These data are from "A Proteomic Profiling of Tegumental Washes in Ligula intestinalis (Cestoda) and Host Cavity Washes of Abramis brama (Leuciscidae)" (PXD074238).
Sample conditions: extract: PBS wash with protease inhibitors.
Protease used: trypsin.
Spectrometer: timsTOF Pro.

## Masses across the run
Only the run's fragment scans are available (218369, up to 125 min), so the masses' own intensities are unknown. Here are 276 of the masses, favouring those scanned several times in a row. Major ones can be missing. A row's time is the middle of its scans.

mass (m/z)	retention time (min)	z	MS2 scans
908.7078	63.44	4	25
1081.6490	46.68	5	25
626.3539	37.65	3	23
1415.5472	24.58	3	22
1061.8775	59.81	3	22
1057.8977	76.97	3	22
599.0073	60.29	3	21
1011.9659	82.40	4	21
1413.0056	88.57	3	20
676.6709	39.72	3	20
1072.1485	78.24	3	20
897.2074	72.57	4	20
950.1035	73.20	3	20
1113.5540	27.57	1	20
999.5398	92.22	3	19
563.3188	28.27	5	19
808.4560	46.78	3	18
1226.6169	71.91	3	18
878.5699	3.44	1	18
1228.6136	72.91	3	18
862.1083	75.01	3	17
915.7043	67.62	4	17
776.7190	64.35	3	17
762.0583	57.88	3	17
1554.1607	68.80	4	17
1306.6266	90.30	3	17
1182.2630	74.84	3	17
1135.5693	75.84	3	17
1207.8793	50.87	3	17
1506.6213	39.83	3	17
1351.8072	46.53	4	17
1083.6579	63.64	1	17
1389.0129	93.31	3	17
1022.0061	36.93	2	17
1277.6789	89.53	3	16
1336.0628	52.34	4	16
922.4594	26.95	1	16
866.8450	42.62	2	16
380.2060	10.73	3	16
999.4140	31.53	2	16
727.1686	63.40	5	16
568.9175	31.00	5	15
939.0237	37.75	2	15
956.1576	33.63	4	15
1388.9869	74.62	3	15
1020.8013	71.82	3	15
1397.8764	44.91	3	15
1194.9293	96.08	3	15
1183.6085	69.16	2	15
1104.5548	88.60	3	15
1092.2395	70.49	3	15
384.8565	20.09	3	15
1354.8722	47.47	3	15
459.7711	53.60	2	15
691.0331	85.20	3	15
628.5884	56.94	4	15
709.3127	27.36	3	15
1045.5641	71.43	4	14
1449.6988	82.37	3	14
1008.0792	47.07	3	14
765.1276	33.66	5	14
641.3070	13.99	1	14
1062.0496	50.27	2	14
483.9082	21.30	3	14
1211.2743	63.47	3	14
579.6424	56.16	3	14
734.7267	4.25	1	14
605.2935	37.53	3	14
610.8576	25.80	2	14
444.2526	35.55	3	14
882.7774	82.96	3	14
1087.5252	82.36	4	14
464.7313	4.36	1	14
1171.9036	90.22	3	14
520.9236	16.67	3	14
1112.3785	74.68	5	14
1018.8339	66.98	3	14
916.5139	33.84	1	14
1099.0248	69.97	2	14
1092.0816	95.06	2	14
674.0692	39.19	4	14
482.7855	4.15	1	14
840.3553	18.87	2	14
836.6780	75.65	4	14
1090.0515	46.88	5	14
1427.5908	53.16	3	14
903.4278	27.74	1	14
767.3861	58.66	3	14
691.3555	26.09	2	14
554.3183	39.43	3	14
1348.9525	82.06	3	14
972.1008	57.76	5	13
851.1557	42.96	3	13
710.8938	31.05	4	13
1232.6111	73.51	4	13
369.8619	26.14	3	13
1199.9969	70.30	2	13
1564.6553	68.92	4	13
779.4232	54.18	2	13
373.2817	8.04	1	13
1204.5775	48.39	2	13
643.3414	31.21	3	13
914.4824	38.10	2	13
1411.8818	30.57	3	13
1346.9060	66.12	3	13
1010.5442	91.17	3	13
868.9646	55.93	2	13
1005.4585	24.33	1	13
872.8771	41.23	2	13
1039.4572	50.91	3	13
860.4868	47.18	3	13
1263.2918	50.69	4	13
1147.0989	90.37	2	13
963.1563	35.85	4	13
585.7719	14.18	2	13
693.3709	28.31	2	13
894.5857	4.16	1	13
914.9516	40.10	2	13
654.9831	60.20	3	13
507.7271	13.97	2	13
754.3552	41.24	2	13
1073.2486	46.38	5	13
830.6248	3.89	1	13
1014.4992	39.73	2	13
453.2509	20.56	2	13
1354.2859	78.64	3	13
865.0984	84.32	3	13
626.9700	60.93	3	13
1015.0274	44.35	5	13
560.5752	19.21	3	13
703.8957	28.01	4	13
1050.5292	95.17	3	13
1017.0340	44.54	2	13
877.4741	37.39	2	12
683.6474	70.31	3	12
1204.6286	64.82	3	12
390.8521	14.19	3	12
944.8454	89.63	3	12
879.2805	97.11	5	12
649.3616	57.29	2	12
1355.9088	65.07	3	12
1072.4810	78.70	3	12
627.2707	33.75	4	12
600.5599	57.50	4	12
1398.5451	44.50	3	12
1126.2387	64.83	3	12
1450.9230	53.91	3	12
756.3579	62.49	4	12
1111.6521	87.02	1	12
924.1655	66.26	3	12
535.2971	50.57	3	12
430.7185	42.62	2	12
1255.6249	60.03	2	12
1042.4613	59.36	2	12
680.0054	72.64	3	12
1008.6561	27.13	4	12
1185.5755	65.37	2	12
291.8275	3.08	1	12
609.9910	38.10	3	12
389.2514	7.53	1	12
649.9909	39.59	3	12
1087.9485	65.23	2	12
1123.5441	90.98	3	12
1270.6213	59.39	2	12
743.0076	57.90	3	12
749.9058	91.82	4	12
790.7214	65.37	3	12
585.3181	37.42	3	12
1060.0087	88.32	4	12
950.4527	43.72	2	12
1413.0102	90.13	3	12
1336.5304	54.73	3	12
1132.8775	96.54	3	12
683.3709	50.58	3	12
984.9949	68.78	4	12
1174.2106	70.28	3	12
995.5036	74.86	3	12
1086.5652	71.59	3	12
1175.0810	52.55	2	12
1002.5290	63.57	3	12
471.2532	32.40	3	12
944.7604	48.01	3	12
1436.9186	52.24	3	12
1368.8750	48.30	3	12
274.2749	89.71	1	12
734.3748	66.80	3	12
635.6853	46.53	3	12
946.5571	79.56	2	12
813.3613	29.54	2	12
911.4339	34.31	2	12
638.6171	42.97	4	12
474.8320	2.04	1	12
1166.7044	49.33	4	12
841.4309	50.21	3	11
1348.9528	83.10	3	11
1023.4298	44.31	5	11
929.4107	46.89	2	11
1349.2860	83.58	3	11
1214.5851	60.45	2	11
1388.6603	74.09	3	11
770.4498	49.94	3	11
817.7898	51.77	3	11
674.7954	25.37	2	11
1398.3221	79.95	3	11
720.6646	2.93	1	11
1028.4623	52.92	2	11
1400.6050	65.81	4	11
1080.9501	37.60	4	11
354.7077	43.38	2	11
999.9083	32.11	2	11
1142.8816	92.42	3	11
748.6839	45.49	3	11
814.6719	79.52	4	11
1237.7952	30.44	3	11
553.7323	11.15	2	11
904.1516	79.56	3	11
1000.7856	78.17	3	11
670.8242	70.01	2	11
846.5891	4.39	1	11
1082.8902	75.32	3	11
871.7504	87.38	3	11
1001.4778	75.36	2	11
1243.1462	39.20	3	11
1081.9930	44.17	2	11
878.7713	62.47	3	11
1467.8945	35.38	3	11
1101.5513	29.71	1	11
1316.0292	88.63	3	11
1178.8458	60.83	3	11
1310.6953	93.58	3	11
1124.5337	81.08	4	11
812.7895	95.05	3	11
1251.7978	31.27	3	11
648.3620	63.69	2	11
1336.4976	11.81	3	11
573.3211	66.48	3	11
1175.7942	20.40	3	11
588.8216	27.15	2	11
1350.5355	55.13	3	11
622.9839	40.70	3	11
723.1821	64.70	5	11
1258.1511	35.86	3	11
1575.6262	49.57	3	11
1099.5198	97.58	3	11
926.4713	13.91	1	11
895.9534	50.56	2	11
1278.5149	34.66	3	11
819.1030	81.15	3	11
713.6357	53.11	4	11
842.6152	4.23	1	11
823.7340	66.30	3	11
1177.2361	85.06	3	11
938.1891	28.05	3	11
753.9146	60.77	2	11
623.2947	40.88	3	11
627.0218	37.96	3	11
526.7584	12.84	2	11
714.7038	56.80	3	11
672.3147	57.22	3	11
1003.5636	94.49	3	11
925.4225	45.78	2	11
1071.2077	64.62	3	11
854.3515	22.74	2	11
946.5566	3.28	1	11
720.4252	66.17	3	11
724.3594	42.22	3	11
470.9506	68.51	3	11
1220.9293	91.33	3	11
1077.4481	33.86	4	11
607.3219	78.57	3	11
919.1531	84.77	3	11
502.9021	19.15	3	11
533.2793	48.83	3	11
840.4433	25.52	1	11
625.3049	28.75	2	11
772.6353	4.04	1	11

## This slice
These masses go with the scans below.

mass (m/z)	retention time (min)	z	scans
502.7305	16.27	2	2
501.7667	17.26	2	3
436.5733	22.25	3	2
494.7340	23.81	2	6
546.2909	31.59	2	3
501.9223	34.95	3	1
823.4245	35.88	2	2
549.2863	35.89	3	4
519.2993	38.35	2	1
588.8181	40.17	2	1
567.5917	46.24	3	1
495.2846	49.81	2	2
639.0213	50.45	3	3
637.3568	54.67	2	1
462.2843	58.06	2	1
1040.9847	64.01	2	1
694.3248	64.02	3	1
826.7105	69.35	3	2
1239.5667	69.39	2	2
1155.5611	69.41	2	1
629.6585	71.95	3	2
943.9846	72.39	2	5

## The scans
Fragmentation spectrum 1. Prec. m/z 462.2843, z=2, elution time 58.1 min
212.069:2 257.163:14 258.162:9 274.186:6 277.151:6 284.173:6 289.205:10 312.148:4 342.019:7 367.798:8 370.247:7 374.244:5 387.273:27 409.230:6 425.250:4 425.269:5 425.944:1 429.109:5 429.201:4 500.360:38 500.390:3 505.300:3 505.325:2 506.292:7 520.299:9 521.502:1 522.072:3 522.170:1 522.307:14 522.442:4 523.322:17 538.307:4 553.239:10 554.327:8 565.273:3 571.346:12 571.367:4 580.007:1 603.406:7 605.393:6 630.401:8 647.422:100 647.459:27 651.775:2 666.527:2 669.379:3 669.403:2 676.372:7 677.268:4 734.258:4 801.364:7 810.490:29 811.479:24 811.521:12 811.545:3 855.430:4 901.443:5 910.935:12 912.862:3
Ranking:
1) IYFLLVR - very likely
Explained peaks:
- 274.186: y2
- 387.273: y3
- 500.360: y4
- 647.422: y5
- 810.490: y6
- 277.151: b2
- 257.163: y2-NH3
- 370.247: y3-NH3
- 630.401: y5-NH3
- 374.244: int. FLL

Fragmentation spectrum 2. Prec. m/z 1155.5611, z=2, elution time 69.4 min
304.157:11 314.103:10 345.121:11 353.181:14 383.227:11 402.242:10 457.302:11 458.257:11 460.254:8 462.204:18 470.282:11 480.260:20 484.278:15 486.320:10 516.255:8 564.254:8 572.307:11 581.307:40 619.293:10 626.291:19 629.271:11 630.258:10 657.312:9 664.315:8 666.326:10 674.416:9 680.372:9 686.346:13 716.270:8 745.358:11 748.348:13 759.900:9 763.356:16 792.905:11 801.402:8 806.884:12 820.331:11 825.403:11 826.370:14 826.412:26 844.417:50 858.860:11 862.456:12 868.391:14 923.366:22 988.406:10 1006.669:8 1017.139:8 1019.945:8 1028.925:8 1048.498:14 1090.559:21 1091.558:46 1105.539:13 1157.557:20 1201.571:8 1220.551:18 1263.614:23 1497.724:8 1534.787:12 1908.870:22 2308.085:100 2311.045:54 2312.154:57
Ranking:
1) SLSLTC(+57.02)TVWGDPSPEVTWFK - very likely
Explained peaks:
- 480.260: y3
- 581.307: y4
- 680.372: y5
- 1090.559: y9
- 763.356: b7
- 1048.498: b9
- 1105.539: b10
- 1220.551: b11
- 383.227: b4-H2O
- 484.278: b5-H2O
- 745.358: b7-H2O
- 844.417: b8-H2O

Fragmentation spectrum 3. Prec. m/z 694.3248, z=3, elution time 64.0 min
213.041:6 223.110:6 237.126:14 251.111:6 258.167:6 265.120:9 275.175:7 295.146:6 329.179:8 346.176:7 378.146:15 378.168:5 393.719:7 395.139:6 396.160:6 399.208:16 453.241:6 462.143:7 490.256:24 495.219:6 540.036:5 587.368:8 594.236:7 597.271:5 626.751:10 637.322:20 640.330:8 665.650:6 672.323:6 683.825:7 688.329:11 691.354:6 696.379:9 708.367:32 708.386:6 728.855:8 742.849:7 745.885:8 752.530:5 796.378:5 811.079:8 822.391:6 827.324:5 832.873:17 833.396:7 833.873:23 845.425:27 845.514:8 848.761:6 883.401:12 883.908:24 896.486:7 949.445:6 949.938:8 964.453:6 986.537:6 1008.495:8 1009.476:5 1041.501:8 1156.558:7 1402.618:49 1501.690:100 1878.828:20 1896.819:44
Ranking:
1) AIMTYVSC(+57.02)FYHAFSGAQK - near certain
Explained peaks:
- 275.175: y2
- 490.256: y5
- 637.322: y6
- 708.367: y7
- 845.425: y8
- 1008.495: y9
- 1402.618: y12
- 1501.690: y13
- 832.873: y14^2
- 883.401: y15^2
- 1896.819: y16
- 329.179: y3-NH3
- 691.354: y7-NH3
- 346.176: y7-NH3^2
- 742.849: y13-NH3^2
- 1878.828: y16-H2O
- 399.208: b4-H2O
- 688.329: prec-H2O^3
- 378.146: int. MTY-H2O
- 395.139: int. SC(+57.02)F
- 396.160: int. MTY
- 883.908: y15^2 isotope

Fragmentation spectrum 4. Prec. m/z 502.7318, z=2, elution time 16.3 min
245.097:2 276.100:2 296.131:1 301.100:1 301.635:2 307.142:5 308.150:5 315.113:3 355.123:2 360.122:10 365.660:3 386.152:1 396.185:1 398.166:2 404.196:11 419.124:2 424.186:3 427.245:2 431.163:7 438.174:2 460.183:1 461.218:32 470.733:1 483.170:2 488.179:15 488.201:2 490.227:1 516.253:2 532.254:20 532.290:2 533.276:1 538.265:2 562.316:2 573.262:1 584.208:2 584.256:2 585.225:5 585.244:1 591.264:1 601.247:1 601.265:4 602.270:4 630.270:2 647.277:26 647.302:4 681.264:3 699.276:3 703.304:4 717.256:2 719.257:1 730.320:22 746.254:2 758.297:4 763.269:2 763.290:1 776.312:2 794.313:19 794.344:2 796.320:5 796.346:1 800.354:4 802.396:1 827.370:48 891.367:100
Ranking:
1) LPM(+15.99)DAGPC(+57.02)K - near certain
Explained peaks:
- 307.142: y2
- 404.196: y3
- 461.218: y4
- 532.254: y5
- 647.277: y6
- 794.313: y7
- 891.367: y8
- 601.265: b6
- 730.320: y7-CH4SO
- 776.312: y7-H2O
- 827.370: y8-CH4SO
- 794.344: b8-CH4SO
- 470.733: prec-CH4SO^2
- 245.097: int. PM(+15.99)
- 315.113: int. GPC(+57.02)
- 360.122: int. PM(+15.99)D
- 488.179: int. PM(+15.99)DAG

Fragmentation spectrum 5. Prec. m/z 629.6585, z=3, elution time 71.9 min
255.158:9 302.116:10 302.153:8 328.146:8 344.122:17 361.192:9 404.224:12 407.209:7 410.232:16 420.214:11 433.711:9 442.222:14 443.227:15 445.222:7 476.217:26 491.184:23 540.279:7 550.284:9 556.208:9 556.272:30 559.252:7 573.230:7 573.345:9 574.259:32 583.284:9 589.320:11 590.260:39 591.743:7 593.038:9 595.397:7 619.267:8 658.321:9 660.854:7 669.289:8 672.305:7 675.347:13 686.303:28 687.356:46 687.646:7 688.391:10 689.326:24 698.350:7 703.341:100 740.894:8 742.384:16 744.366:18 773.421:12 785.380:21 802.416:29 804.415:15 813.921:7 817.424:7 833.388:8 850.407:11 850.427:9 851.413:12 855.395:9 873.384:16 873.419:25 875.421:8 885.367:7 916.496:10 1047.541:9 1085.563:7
Ranking:
1) VINDNFVIVEGLMSTVH - near certain
Explained peaks:
- 443.227: y4
- 574.259: y5
- 687.356: y6
- 744.366: y7
- 873.419: y8
- 1085.563: y10
- 442.222: b4
- 556.272: b5
- 703.341: b6
- 802.416: b7
- 855.395: y8-H2O
- 686.303: b6-NH3
- 785.380: b7-NH3
- 675.347: a6
- 302.153: int. GLM
- 344.122: int. NDN
- 476.217: int. DNFV

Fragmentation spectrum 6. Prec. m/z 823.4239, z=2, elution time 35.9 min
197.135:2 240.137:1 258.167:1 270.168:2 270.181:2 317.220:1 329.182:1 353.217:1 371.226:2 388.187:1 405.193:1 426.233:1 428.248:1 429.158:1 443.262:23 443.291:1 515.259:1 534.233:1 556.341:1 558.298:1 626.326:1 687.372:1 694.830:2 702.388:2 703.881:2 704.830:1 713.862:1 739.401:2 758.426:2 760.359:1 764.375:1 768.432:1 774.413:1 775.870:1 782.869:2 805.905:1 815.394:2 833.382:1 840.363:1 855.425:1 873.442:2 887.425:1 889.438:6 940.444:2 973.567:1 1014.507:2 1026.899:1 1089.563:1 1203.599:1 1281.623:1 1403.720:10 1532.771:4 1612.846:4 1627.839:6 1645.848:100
Ranking:
1) LEKGESIDSMIPAQK - near certain
Explained peaks:
- 443.262: y4
- 556.341: y5
- 687.372: y6
- 774.413: y7
- 889.438: y8
- 1089.563: y10
- 1403.720: y13
- 1532.771: y14
- 371.226: b3
- 428.248: b4
- 1203.599: b11
- 329.182: y3-NH3
- 426.233: y4-NH3
- 353.217: b3-H2O
- 626.326: b6-H2O
- 739.401: b7-H2O
- 855.425: b8-NH3

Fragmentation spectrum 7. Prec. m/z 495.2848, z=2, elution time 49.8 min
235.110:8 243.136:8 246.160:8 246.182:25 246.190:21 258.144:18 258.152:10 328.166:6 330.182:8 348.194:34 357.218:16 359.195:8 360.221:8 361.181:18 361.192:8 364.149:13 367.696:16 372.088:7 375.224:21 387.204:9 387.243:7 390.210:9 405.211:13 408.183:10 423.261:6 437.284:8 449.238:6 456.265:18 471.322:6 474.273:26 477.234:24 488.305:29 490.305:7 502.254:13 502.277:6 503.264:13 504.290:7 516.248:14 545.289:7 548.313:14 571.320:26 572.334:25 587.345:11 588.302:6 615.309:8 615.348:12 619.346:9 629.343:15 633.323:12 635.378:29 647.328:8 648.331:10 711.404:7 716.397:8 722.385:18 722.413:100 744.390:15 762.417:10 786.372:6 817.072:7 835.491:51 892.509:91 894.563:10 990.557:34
Ranking:
1) PGISFLEVK - near certain
Explained peaks:
- 246.182: y2
- 375.224: y3
- 488.305: y4
- 635.378: y5
- 722.413: y6
- 835.491: y7
- 892.509: y8
- 615.348: b6
- 744.390: b7
- 357.218: y3-H2O
- 716.397: a7
- 258.144: int. GIS
- 330.182: int. ISF-H2O
- 348.194: int. ISF
- 405.211: int. GISF
- 477.234: int. SFLE

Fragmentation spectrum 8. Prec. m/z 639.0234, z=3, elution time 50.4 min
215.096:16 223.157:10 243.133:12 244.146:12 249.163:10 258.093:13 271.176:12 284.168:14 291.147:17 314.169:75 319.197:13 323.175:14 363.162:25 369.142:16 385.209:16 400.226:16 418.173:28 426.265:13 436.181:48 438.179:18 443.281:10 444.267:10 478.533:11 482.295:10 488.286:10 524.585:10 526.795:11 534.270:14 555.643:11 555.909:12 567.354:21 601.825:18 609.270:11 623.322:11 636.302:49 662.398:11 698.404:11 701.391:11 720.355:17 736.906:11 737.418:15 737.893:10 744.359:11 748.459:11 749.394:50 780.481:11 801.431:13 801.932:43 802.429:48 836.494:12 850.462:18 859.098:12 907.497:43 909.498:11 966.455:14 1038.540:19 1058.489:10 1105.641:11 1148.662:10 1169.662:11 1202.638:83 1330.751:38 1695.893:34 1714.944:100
Ranking: not identified

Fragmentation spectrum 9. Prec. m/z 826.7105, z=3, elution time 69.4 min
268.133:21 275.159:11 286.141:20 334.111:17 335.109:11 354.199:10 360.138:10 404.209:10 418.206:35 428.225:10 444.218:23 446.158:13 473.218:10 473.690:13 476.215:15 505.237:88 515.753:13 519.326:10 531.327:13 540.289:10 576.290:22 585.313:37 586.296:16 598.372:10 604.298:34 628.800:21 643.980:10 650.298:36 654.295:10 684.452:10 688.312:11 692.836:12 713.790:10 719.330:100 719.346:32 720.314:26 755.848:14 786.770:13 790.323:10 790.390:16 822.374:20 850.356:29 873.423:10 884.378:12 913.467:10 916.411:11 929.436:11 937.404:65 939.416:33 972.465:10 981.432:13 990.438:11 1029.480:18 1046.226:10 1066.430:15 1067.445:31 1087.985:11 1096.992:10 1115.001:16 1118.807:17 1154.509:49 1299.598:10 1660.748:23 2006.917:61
Ranking:
1) AVDWIFSHLDDLESMDVSEGGR - near certain
Explained peaks:
- 418.206: y4
- 505.237: y5
- 604.298: y6
- 719.330: y7
- 850.356: y8
- 937.404: y9
- 1066.430: y10
- 2006.917: y18
- 1096.992: y19^2
- 1154.509: y20^2
- 286.141: b3
- 585.313: b5
- 1299.598: b11
- 650.298: b11^2
- 586.296: y6-H2O
- 1087.985: y19-H2O^2
- 268.133: b3-H2O
- 1115.001: b20-H2O^2

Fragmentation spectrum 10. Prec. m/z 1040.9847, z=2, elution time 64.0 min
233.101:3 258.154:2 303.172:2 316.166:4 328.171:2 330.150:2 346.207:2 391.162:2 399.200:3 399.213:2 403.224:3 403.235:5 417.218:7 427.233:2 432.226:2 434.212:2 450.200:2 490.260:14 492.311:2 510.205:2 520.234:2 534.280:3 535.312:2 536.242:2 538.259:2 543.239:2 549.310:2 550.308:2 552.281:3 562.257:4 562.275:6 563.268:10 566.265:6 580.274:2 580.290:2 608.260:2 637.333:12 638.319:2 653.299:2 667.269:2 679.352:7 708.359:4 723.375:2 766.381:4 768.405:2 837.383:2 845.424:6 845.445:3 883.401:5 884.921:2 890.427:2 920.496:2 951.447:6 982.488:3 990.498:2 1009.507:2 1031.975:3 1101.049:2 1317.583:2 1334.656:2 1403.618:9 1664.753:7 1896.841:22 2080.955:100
The same neutral mass as scan 3, in a different charge state and at about the same time. Recurring here: scan 3's y5, y6, y7, y8, y15^2 and y16.
Ranking:
1) AIMTYVSC(+57.02)FYHAFSGAQK - near certain
Explained peaks:
- 346.207: y3
- 403.235: y4
- 490.260: y5
- 637.333: y6
- 708.359: y7
- 845.424: y8
- 1664.753: y14
- 883.401: y15^2
- 1896.841: y16
- 316.166: b3
- 417.218: b4
- 580.274: b5
- 679.352: b6
- 766.381: b7
- 990.498: y9-H2O
- 399.200: b4-H2O
- 562.275: b5-H2O
- 552.281: a5
- 1031.975: prec-H2O^2
- 2080.955: prec
- 510.205: int. YVSC(+57.02)

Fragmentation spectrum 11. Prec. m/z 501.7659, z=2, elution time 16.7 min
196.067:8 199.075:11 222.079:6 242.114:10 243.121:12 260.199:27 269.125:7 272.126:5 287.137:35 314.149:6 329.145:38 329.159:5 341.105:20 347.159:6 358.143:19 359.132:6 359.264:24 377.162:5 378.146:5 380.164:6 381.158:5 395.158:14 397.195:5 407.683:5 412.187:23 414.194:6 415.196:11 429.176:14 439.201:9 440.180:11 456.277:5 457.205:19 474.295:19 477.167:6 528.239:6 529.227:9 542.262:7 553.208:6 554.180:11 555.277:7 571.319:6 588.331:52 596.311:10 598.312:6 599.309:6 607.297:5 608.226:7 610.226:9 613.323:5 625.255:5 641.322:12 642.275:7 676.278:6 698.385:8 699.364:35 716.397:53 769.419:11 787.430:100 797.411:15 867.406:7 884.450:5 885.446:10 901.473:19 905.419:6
Ranking:
1) TNAQNDVLK - near certain
Explained peaks:
- 260.199: y2
- 359.264: y3
- 474.295: y4
- 588.331: y5
- 716.397: y6
- 787.430: y7
- 901.473: y8
- 287.137: b3
- 415.196: b4
- 529.227: b5
- 456.277: y4-H2O
- 571.319: y5-NH3
- 698.385: y6-H2O
- 699.364: y6-NH3
- 769.419: y7-H2O
- 884.450: y8-NH3
- 199.075: b2-NH3
- 269.125: b3-H2O
- 314.149: int. NAQ
- 329.145: int. NDV
- 429.176: int. AQND
- 457.205: int. QNDV

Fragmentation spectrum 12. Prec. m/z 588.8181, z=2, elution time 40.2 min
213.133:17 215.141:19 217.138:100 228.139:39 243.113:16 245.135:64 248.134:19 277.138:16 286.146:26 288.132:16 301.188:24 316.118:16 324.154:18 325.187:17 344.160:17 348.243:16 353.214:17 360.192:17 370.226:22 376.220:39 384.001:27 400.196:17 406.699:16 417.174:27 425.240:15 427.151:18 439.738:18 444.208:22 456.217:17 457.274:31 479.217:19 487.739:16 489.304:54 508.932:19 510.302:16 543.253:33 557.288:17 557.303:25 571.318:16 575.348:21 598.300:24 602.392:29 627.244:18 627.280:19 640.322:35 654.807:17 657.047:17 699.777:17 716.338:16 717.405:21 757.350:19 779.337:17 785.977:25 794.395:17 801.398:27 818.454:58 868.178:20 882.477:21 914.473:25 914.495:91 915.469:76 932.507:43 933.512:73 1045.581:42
Ranking:
1) MINTDLLTQK - near certain
Explained peaks:
- 376.220: y3
- 489.304: y4
- 602.392: y5
- 717.405: y6
- 818.454: y7
- 932.507: y8
- 1045.581: y9
- 245.135: b2
- 914.495: y8-H2O
- 915.469: y8-NH3
- 217.138: a2
- 444.208: int. INTD

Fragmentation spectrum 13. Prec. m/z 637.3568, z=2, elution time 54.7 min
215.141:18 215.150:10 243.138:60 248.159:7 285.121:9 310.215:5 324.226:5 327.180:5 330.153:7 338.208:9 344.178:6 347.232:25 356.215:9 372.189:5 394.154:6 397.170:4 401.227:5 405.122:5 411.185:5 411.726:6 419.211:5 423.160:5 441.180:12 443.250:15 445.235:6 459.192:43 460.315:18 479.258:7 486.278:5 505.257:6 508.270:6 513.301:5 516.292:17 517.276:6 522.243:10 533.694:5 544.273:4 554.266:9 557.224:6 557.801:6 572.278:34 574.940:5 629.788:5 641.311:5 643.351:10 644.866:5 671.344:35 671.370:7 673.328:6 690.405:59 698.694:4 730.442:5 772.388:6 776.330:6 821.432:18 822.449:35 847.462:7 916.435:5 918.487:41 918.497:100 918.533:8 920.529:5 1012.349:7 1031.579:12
Ranking:
1) LELPMTEIVTK - near certain
Explained peaks:
- 248.159: y2
- 347.232: y3
- 460.315: y4
- 690.405: y6
- 821.432: y7
- 918.497: y8
- 1031.579: y9
- 516.292: y9^2
- 243.138: b2
- 356.215: b3
- 338.208: b3-H2O
- 215.141: a2
- 443.250: int. TEIV
- 459.192: int. PMTE
- 572.278: int. PMTEI
- 671.344: int. PMTEIV

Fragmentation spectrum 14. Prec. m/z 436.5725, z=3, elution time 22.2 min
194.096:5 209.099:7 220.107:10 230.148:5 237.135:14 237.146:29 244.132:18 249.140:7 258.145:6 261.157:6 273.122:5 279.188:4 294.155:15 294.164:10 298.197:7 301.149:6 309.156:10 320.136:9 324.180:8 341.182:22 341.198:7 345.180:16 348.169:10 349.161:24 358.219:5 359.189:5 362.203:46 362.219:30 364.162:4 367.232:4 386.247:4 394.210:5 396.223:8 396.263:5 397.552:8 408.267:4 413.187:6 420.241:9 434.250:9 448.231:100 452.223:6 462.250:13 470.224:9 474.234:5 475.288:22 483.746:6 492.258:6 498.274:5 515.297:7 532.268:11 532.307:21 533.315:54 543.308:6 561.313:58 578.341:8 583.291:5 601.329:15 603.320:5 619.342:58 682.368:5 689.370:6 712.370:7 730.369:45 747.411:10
Ranking:
1) VHGPGLQSGITNK - near certain
Explained peaks:
- 261.157: y2
- 362.203: y3
- 475.288: y4
- 532.307: y5
- 619.342: y6
- 747.411: y7
- 237.135: b2
- 294.155: b3
- 448.231: b5
- 561.313: b6
- 689.370: b7
- 244.132: y2-NH3
- 345.180: y3-NH3
- 258.145: y5-NH3^2
- 601.329: y6-H2O
- 730.369: y7-NH3
- 543.308: b6-H2O
- 273.122: int. QSG
- 349.161: int. HGPG
- 396.223: int. PGLQ

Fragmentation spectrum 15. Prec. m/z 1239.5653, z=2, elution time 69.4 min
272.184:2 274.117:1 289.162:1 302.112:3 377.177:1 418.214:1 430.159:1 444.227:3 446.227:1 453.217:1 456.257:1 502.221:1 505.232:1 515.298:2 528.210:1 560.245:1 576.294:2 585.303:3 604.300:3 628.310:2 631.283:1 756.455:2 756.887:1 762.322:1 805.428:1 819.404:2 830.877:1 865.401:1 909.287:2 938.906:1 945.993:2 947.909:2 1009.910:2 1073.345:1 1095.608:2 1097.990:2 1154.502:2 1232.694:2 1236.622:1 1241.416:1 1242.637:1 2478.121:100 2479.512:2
Same neutral mass as scan 9, in a different charge state and at about the same time. The peaks in common include scan 9's b5, y5, y6 and y20^2.
Ranking:
1) AVDWIFSHLDDLESMDVSEGGR - very likely
Explained peaks:
- 289.162: y3
- 505.232: y5
- 604.300: y6
- 1154.502: y20^2
- 585.303: b5
- 819.404: b7
- 938.906: y17-NH3^2
- 2478.121: prec

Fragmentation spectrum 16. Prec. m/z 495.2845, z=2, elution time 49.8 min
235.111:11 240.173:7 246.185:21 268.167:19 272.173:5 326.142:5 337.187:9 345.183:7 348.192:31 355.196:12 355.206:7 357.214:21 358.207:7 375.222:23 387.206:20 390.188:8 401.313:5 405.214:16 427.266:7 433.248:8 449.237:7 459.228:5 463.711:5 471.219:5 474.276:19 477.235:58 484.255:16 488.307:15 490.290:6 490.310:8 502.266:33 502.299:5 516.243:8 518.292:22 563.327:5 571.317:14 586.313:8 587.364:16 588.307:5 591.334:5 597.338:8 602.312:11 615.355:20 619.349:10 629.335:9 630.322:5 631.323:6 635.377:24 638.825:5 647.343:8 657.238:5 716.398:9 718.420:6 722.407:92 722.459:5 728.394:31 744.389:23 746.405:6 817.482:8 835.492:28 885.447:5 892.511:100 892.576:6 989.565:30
Same precursor as scan 7 and at about the same time. Shared peaks include scan 7's b7, y2, y3, y4, y5, y6, y7 and y8.
Ranking:
1) PGISFLEVK - near certain
Explained peaks:
- 246.185: y2
- 375.222: y3
- 488.307: y4
- 635.377: y5
- 722.407: y6
- 835.492: y7
- 892.511: y8
- 268.167: b3
- 355.196: b4
- 502.266: b5
- 615.355: b6
- 744.389: b7
- 357.214: y3-H2O
- 817.482: y7-H2O
- 337.187: b4-H2O
- 484.255: b5-H2O
- 597.338: b6-H2O
- 240.173: a3
- 716.398: a7
- 989.565: prec
- 348.192: int. ISF
- 405.214: int. GISF
- 477.235: int. SFLE

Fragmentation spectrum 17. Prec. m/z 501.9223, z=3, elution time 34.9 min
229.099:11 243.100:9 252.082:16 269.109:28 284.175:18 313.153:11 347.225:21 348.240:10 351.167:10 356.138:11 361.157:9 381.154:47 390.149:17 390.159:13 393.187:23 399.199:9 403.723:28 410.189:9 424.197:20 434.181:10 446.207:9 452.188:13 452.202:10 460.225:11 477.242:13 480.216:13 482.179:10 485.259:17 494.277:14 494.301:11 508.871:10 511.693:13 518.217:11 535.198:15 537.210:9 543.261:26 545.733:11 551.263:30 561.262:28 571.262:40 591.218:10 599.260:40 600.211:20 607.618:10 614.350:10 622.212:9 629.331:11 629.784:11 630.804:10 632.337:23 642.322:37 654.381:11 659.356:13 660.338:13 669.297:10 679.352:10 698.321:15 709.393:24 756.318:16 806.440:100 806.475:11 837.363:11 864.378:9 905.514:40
Ranking:
1) FADQHVPGSAFTVK - likely
Explained peaks:
- 347.225: y3
- 494.301: y4
- 709.393: y7
- 806.440: y8
- 403.723: y8^2
- 905.514: y9
- 599.260: b5
- 698.321: b6
- 629.784: b12^2
- 571.262: a5
- 313.153: int. PGSA
- 381.154: int. DQH
- 452.188: int. ADQH

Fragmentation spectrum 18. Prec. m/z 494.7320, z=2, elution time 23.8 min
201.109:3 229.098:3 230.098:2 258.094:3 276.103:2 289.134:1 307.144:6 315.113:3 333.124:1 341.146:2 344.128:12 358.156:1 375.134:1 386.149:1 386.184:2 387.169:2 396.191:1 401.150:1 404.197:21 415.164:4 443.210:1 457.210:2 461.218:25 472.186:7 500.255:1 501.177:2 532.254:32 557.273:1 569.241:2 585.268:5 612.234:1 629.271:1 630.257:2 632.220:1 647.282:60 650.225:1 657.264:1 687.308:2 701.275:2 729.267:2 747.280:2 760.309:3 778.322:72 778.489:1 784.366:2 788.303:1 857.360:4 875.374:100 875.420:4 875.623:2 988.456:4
Compared with scan 4, this peptide measures about 16.00 Da lighter. The peaks in common include that scan's y2, y3, y4, y5 and y6. Moved by the same mass: scan 4's b6 to 585.268, y7 to 778.322, y8 to 875.374.
Ranking:
1) LPMDAGPC(+57.02)K - near certain
Explained peaks:
- 307.144: y2
- 404.197: y3
- 461.218: y4
- 532.254: y5
- 647.282: y6
- 778.322: y7
- 875.374: y8
- 457.210: b4
- 585.268: b6
- 289.134: y2-H2O
- 386.184: y3-H2O
- 387.169: y3-NH3
- 443.210: y4-H2O
- 629.271: y6-H2O
- 630.257: y6-NH3
- 760.309: y7-H2O
- 857.360: y8-H2O
- 557.273: a6
- 988.456: prec
- 229.098: int. PM
- 315.113: int. GPC(+57.02)
- 341.146: int. DAGP
- 344.128: int. PMD
- 375.134: int. MDAG
- 386.149: int. AGPC(+57.02)
- 415.164: int. PMDA
- 472.186: int. PMDAG
- 569.241: int. PMDAGP

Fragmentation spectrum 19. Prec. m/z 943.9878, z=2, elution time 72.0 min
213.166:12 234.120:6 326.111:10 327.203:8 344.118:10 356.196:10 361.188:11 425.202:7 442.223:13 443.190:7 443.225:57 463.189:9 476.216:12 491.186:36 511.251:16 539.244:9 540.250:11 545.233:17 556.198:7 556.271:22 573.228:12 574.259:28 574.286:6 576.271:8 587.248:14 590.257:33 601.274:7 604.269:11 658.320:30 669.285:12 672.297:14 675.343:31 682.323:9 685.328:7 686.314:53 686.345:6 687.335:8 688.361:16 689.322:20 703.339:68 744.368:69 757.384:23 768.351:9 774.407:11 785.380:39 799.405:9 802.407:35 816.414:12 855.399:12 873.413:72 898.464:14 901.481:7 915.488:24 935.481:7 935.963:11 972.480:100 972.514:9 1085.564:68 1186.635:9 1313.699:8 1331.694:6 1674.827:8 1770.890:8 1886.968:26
Same neutral mass as scan 5, at another charge and at about the same time. The peaks in common include that scan's b5, b6, b7, y4, y5, y7, y8 and y10.
Ranking:
1) VINDNFVIVEGLMSTVH - near certain
Explained peaks:
- 356.196: y3
- 443.225: y4
- 574.259: y5
- 744.368: y7
- 873.413: y8
- 972.480: y9
- 1085.564: y10
- 1331.694: y12
- 1674.827: y15
- 327.203: b3
- 442.223: b4
- 556.271: b5
- 703.339: b6
- 802.407: b7
- 915.488: b8
- 1313.699: b12
- 855.399: y8-H2O
- 1770.890: y16-NH3
- 425.202: b4-NH3
- 539.244: b5-NH3
- 685.328: b6-H2O
- 686.314: b6-NH3
- 785.380: b7-NH3
- 898.464: b8-NH3
- 675.343: a6
- 774.407: a7
- 935.481: prec-NH3^2
- 1886.968: prec
- 344.118: int. NDN
- 361.188: int. NFV
- 476.216: int. DNFV
- 491.186: int. NDNF

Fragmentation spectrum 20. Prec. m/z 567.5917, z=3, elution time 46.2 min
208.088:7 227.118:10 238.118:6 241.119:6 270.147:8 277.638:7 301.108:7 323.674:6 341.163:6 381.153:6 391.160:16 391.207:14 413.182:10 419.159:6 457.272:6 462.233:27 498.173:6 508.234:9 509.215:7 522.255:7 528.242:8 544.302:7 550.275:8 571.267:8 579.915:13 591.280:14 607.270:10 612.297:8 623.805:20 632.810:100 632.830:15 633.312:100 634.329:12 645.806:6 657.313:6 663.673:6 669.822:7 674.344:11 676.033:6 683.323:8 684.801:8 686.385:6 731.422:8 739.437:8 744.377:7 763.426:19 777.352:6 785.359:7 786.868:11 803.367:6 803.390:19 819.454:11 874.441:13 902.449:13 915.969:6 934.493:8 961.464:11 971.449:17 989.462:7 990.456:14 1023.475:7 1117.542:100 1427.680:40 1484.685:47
Ranking:
1) ESGYFSRPWEWEK - very likely
Explained peaks:
- 462.233: y3
- 591.280: y4
- 777.352: y5
- 1117.542: y8
- 632.810: y9^2
- 1427.680: y10
- 1484.685: y11
- 550.275: y8-H2O^2
- 623.805: y9-H2O^2
- 419.159: b4-H2O
- 391.207: int. FSR
- 413.182: int. PWE
- 633.312: y9^2 isotope

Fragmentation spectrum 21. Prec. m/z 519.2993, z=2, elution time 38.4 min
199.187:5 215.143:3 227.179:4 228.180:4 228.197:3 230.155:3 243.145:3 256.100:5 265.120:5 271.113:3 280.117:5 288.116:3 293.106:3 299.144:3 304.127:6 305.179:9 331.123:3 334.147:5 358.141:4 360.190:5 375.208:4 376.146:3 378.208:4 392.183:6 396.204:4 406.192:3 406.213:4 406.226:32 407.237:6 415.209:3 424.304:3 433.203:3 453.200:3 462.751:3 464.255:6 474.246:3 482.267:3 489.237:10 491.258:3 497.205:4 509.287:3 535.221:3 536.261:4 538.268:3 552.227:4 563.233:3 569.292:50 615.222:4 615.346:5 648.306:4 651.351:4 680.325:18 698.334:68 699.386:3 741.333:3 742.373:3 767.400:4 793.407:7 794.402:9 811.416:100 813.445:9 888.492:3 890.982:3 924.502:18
Ranking:
1) LLLEYTGTK - very likely
Explained peaks:
- 305.179: y3
- 406.226: y4
- 569.292: y5
- 698.334: y6
- 811.416: y7
- 406.213: y7^2
- 924.502: y8
- 462.751: y8^2
- 227.179: b2
- 680.325: y6-H2O
- 793.407: y7-H2O
- 794.402: y7-NH3
- 265.120: int. YT

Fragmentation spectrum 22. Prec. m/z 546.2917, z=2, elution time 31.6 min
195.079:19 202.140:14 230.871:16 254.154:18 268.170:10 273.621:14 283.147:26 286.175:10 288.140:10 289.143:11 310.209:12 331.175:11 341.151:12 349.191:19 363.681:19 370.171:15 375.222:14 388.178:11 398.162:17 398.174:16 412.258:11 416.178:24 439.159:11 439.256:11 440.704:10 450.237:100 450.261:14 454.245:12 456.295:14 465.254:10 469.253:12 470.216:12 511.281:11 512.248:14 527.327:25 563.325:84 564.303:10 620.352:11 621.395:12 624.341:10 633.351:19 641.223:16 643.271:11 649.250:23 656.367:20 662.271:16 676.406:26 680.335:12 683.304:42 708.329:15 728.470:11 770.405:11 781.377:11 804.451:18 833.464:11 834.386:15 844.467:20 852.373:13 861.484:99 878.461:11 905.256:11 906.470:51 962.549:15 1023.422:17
Ranking:
1) ETGQIITAMK - near certain
Explained peaks:
- 349.191: y3
- 450.237: y4
- 563.325: y5
- 676.406: y6
- 804.451: y7
- 861.484: y8
- 962.549: y9
- 416.178: b4
- 844.467: y8-NH3
- 398.162: b4-H2O
- 624.341: b6-H2O
- 286.175: int. ITA
- 412.258: int. GQII

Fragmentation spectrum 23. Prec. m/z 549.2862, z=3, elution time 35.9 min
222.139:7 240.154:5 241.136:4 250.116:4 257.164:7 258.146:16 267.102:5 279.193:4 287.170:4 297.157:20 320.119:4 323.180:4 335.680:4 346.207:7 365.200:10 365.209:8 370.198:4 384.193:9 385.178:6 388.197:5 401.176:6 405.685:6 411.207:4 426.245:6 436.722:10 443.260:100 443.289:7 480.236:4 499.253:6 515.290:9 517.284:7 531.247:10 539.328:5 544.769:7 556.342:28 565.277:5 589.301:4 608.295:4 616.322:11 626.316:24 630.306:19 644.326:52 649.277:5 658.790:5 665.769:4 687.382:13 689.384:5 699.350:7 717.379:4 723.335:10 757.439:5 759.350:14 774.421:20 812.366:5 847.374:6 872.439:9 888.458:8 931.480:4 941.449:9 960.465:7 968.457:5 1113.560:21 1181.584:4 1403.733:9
The same neutral mass as scan 6, at another charge and at about the same time. The peaks in common include that scan's y4, y5, y6, y7 and y13.
Ranking:
1) LEKGESIDSMIPAQK - near certain
Explained peaks:
- 346.207: y3
- 443.260: y4
- 222.139: y4^2
- 556.342: y5
- 687.382: y6
- 774.421: y7
- 1403.733: y13
- 644.326: b6
- 872.439: b8
- 436.722: b8^2
- 480.236: b9^2
- 258.146: y2-NH3
- 539.328: y5-NH3
- 335.680: y6-NH3^2
- 626.316: b6-H2O
- 370.198: b7-H2O^2
- 941.449: b9-H2O
- 297.157: int. PAQ

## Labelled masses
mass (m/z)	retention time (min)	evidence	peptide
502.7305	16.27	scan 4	LPM(+15.99)DAGPC(+57.02)K
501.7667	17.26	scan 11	TNAQNDVLK
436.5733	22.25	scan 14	VHGPGLQSGITNK
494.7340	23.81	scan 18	LPMDAGPC(+57.02)K
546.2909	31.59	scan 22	ETGQIITAMK
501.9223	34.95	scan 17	FADQHVPGSAFTVK (uncertain)
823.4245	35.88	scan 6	LEKGESIDSMIPAQK
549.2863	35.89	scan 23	LEKGESIDSMIPAQK
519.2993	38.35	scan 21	LLLEYTGTK
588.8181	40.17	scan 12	MINTDLLTQK
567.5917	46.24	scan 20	ESGYFSRPWEWEK
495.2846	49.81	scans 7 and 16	PGISFLEVK
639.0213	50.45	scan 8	unlabelled
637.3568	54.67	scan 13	LELPMTEIVTK
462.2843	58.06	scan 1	IYFLLVR
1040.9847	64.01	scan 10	AIMTYVSC(+57.02)FYHAFSGAQK
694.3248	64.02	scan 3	AIMTYVSC(+57.02)FYHAFSGAQK
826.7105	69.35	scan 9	AVDWIFSHLDDLESMDVSEGGR
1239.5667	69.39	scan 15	AVDWIFSHLDDLESMDVSEGGR
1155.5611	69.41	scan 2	SLSLTC(+57.02)TVWGDPSPEVTWFK
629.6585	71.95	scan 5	VINDNFVIVEGLMSTVH
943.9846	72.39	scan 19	VINDNFVIVEGLMSTVH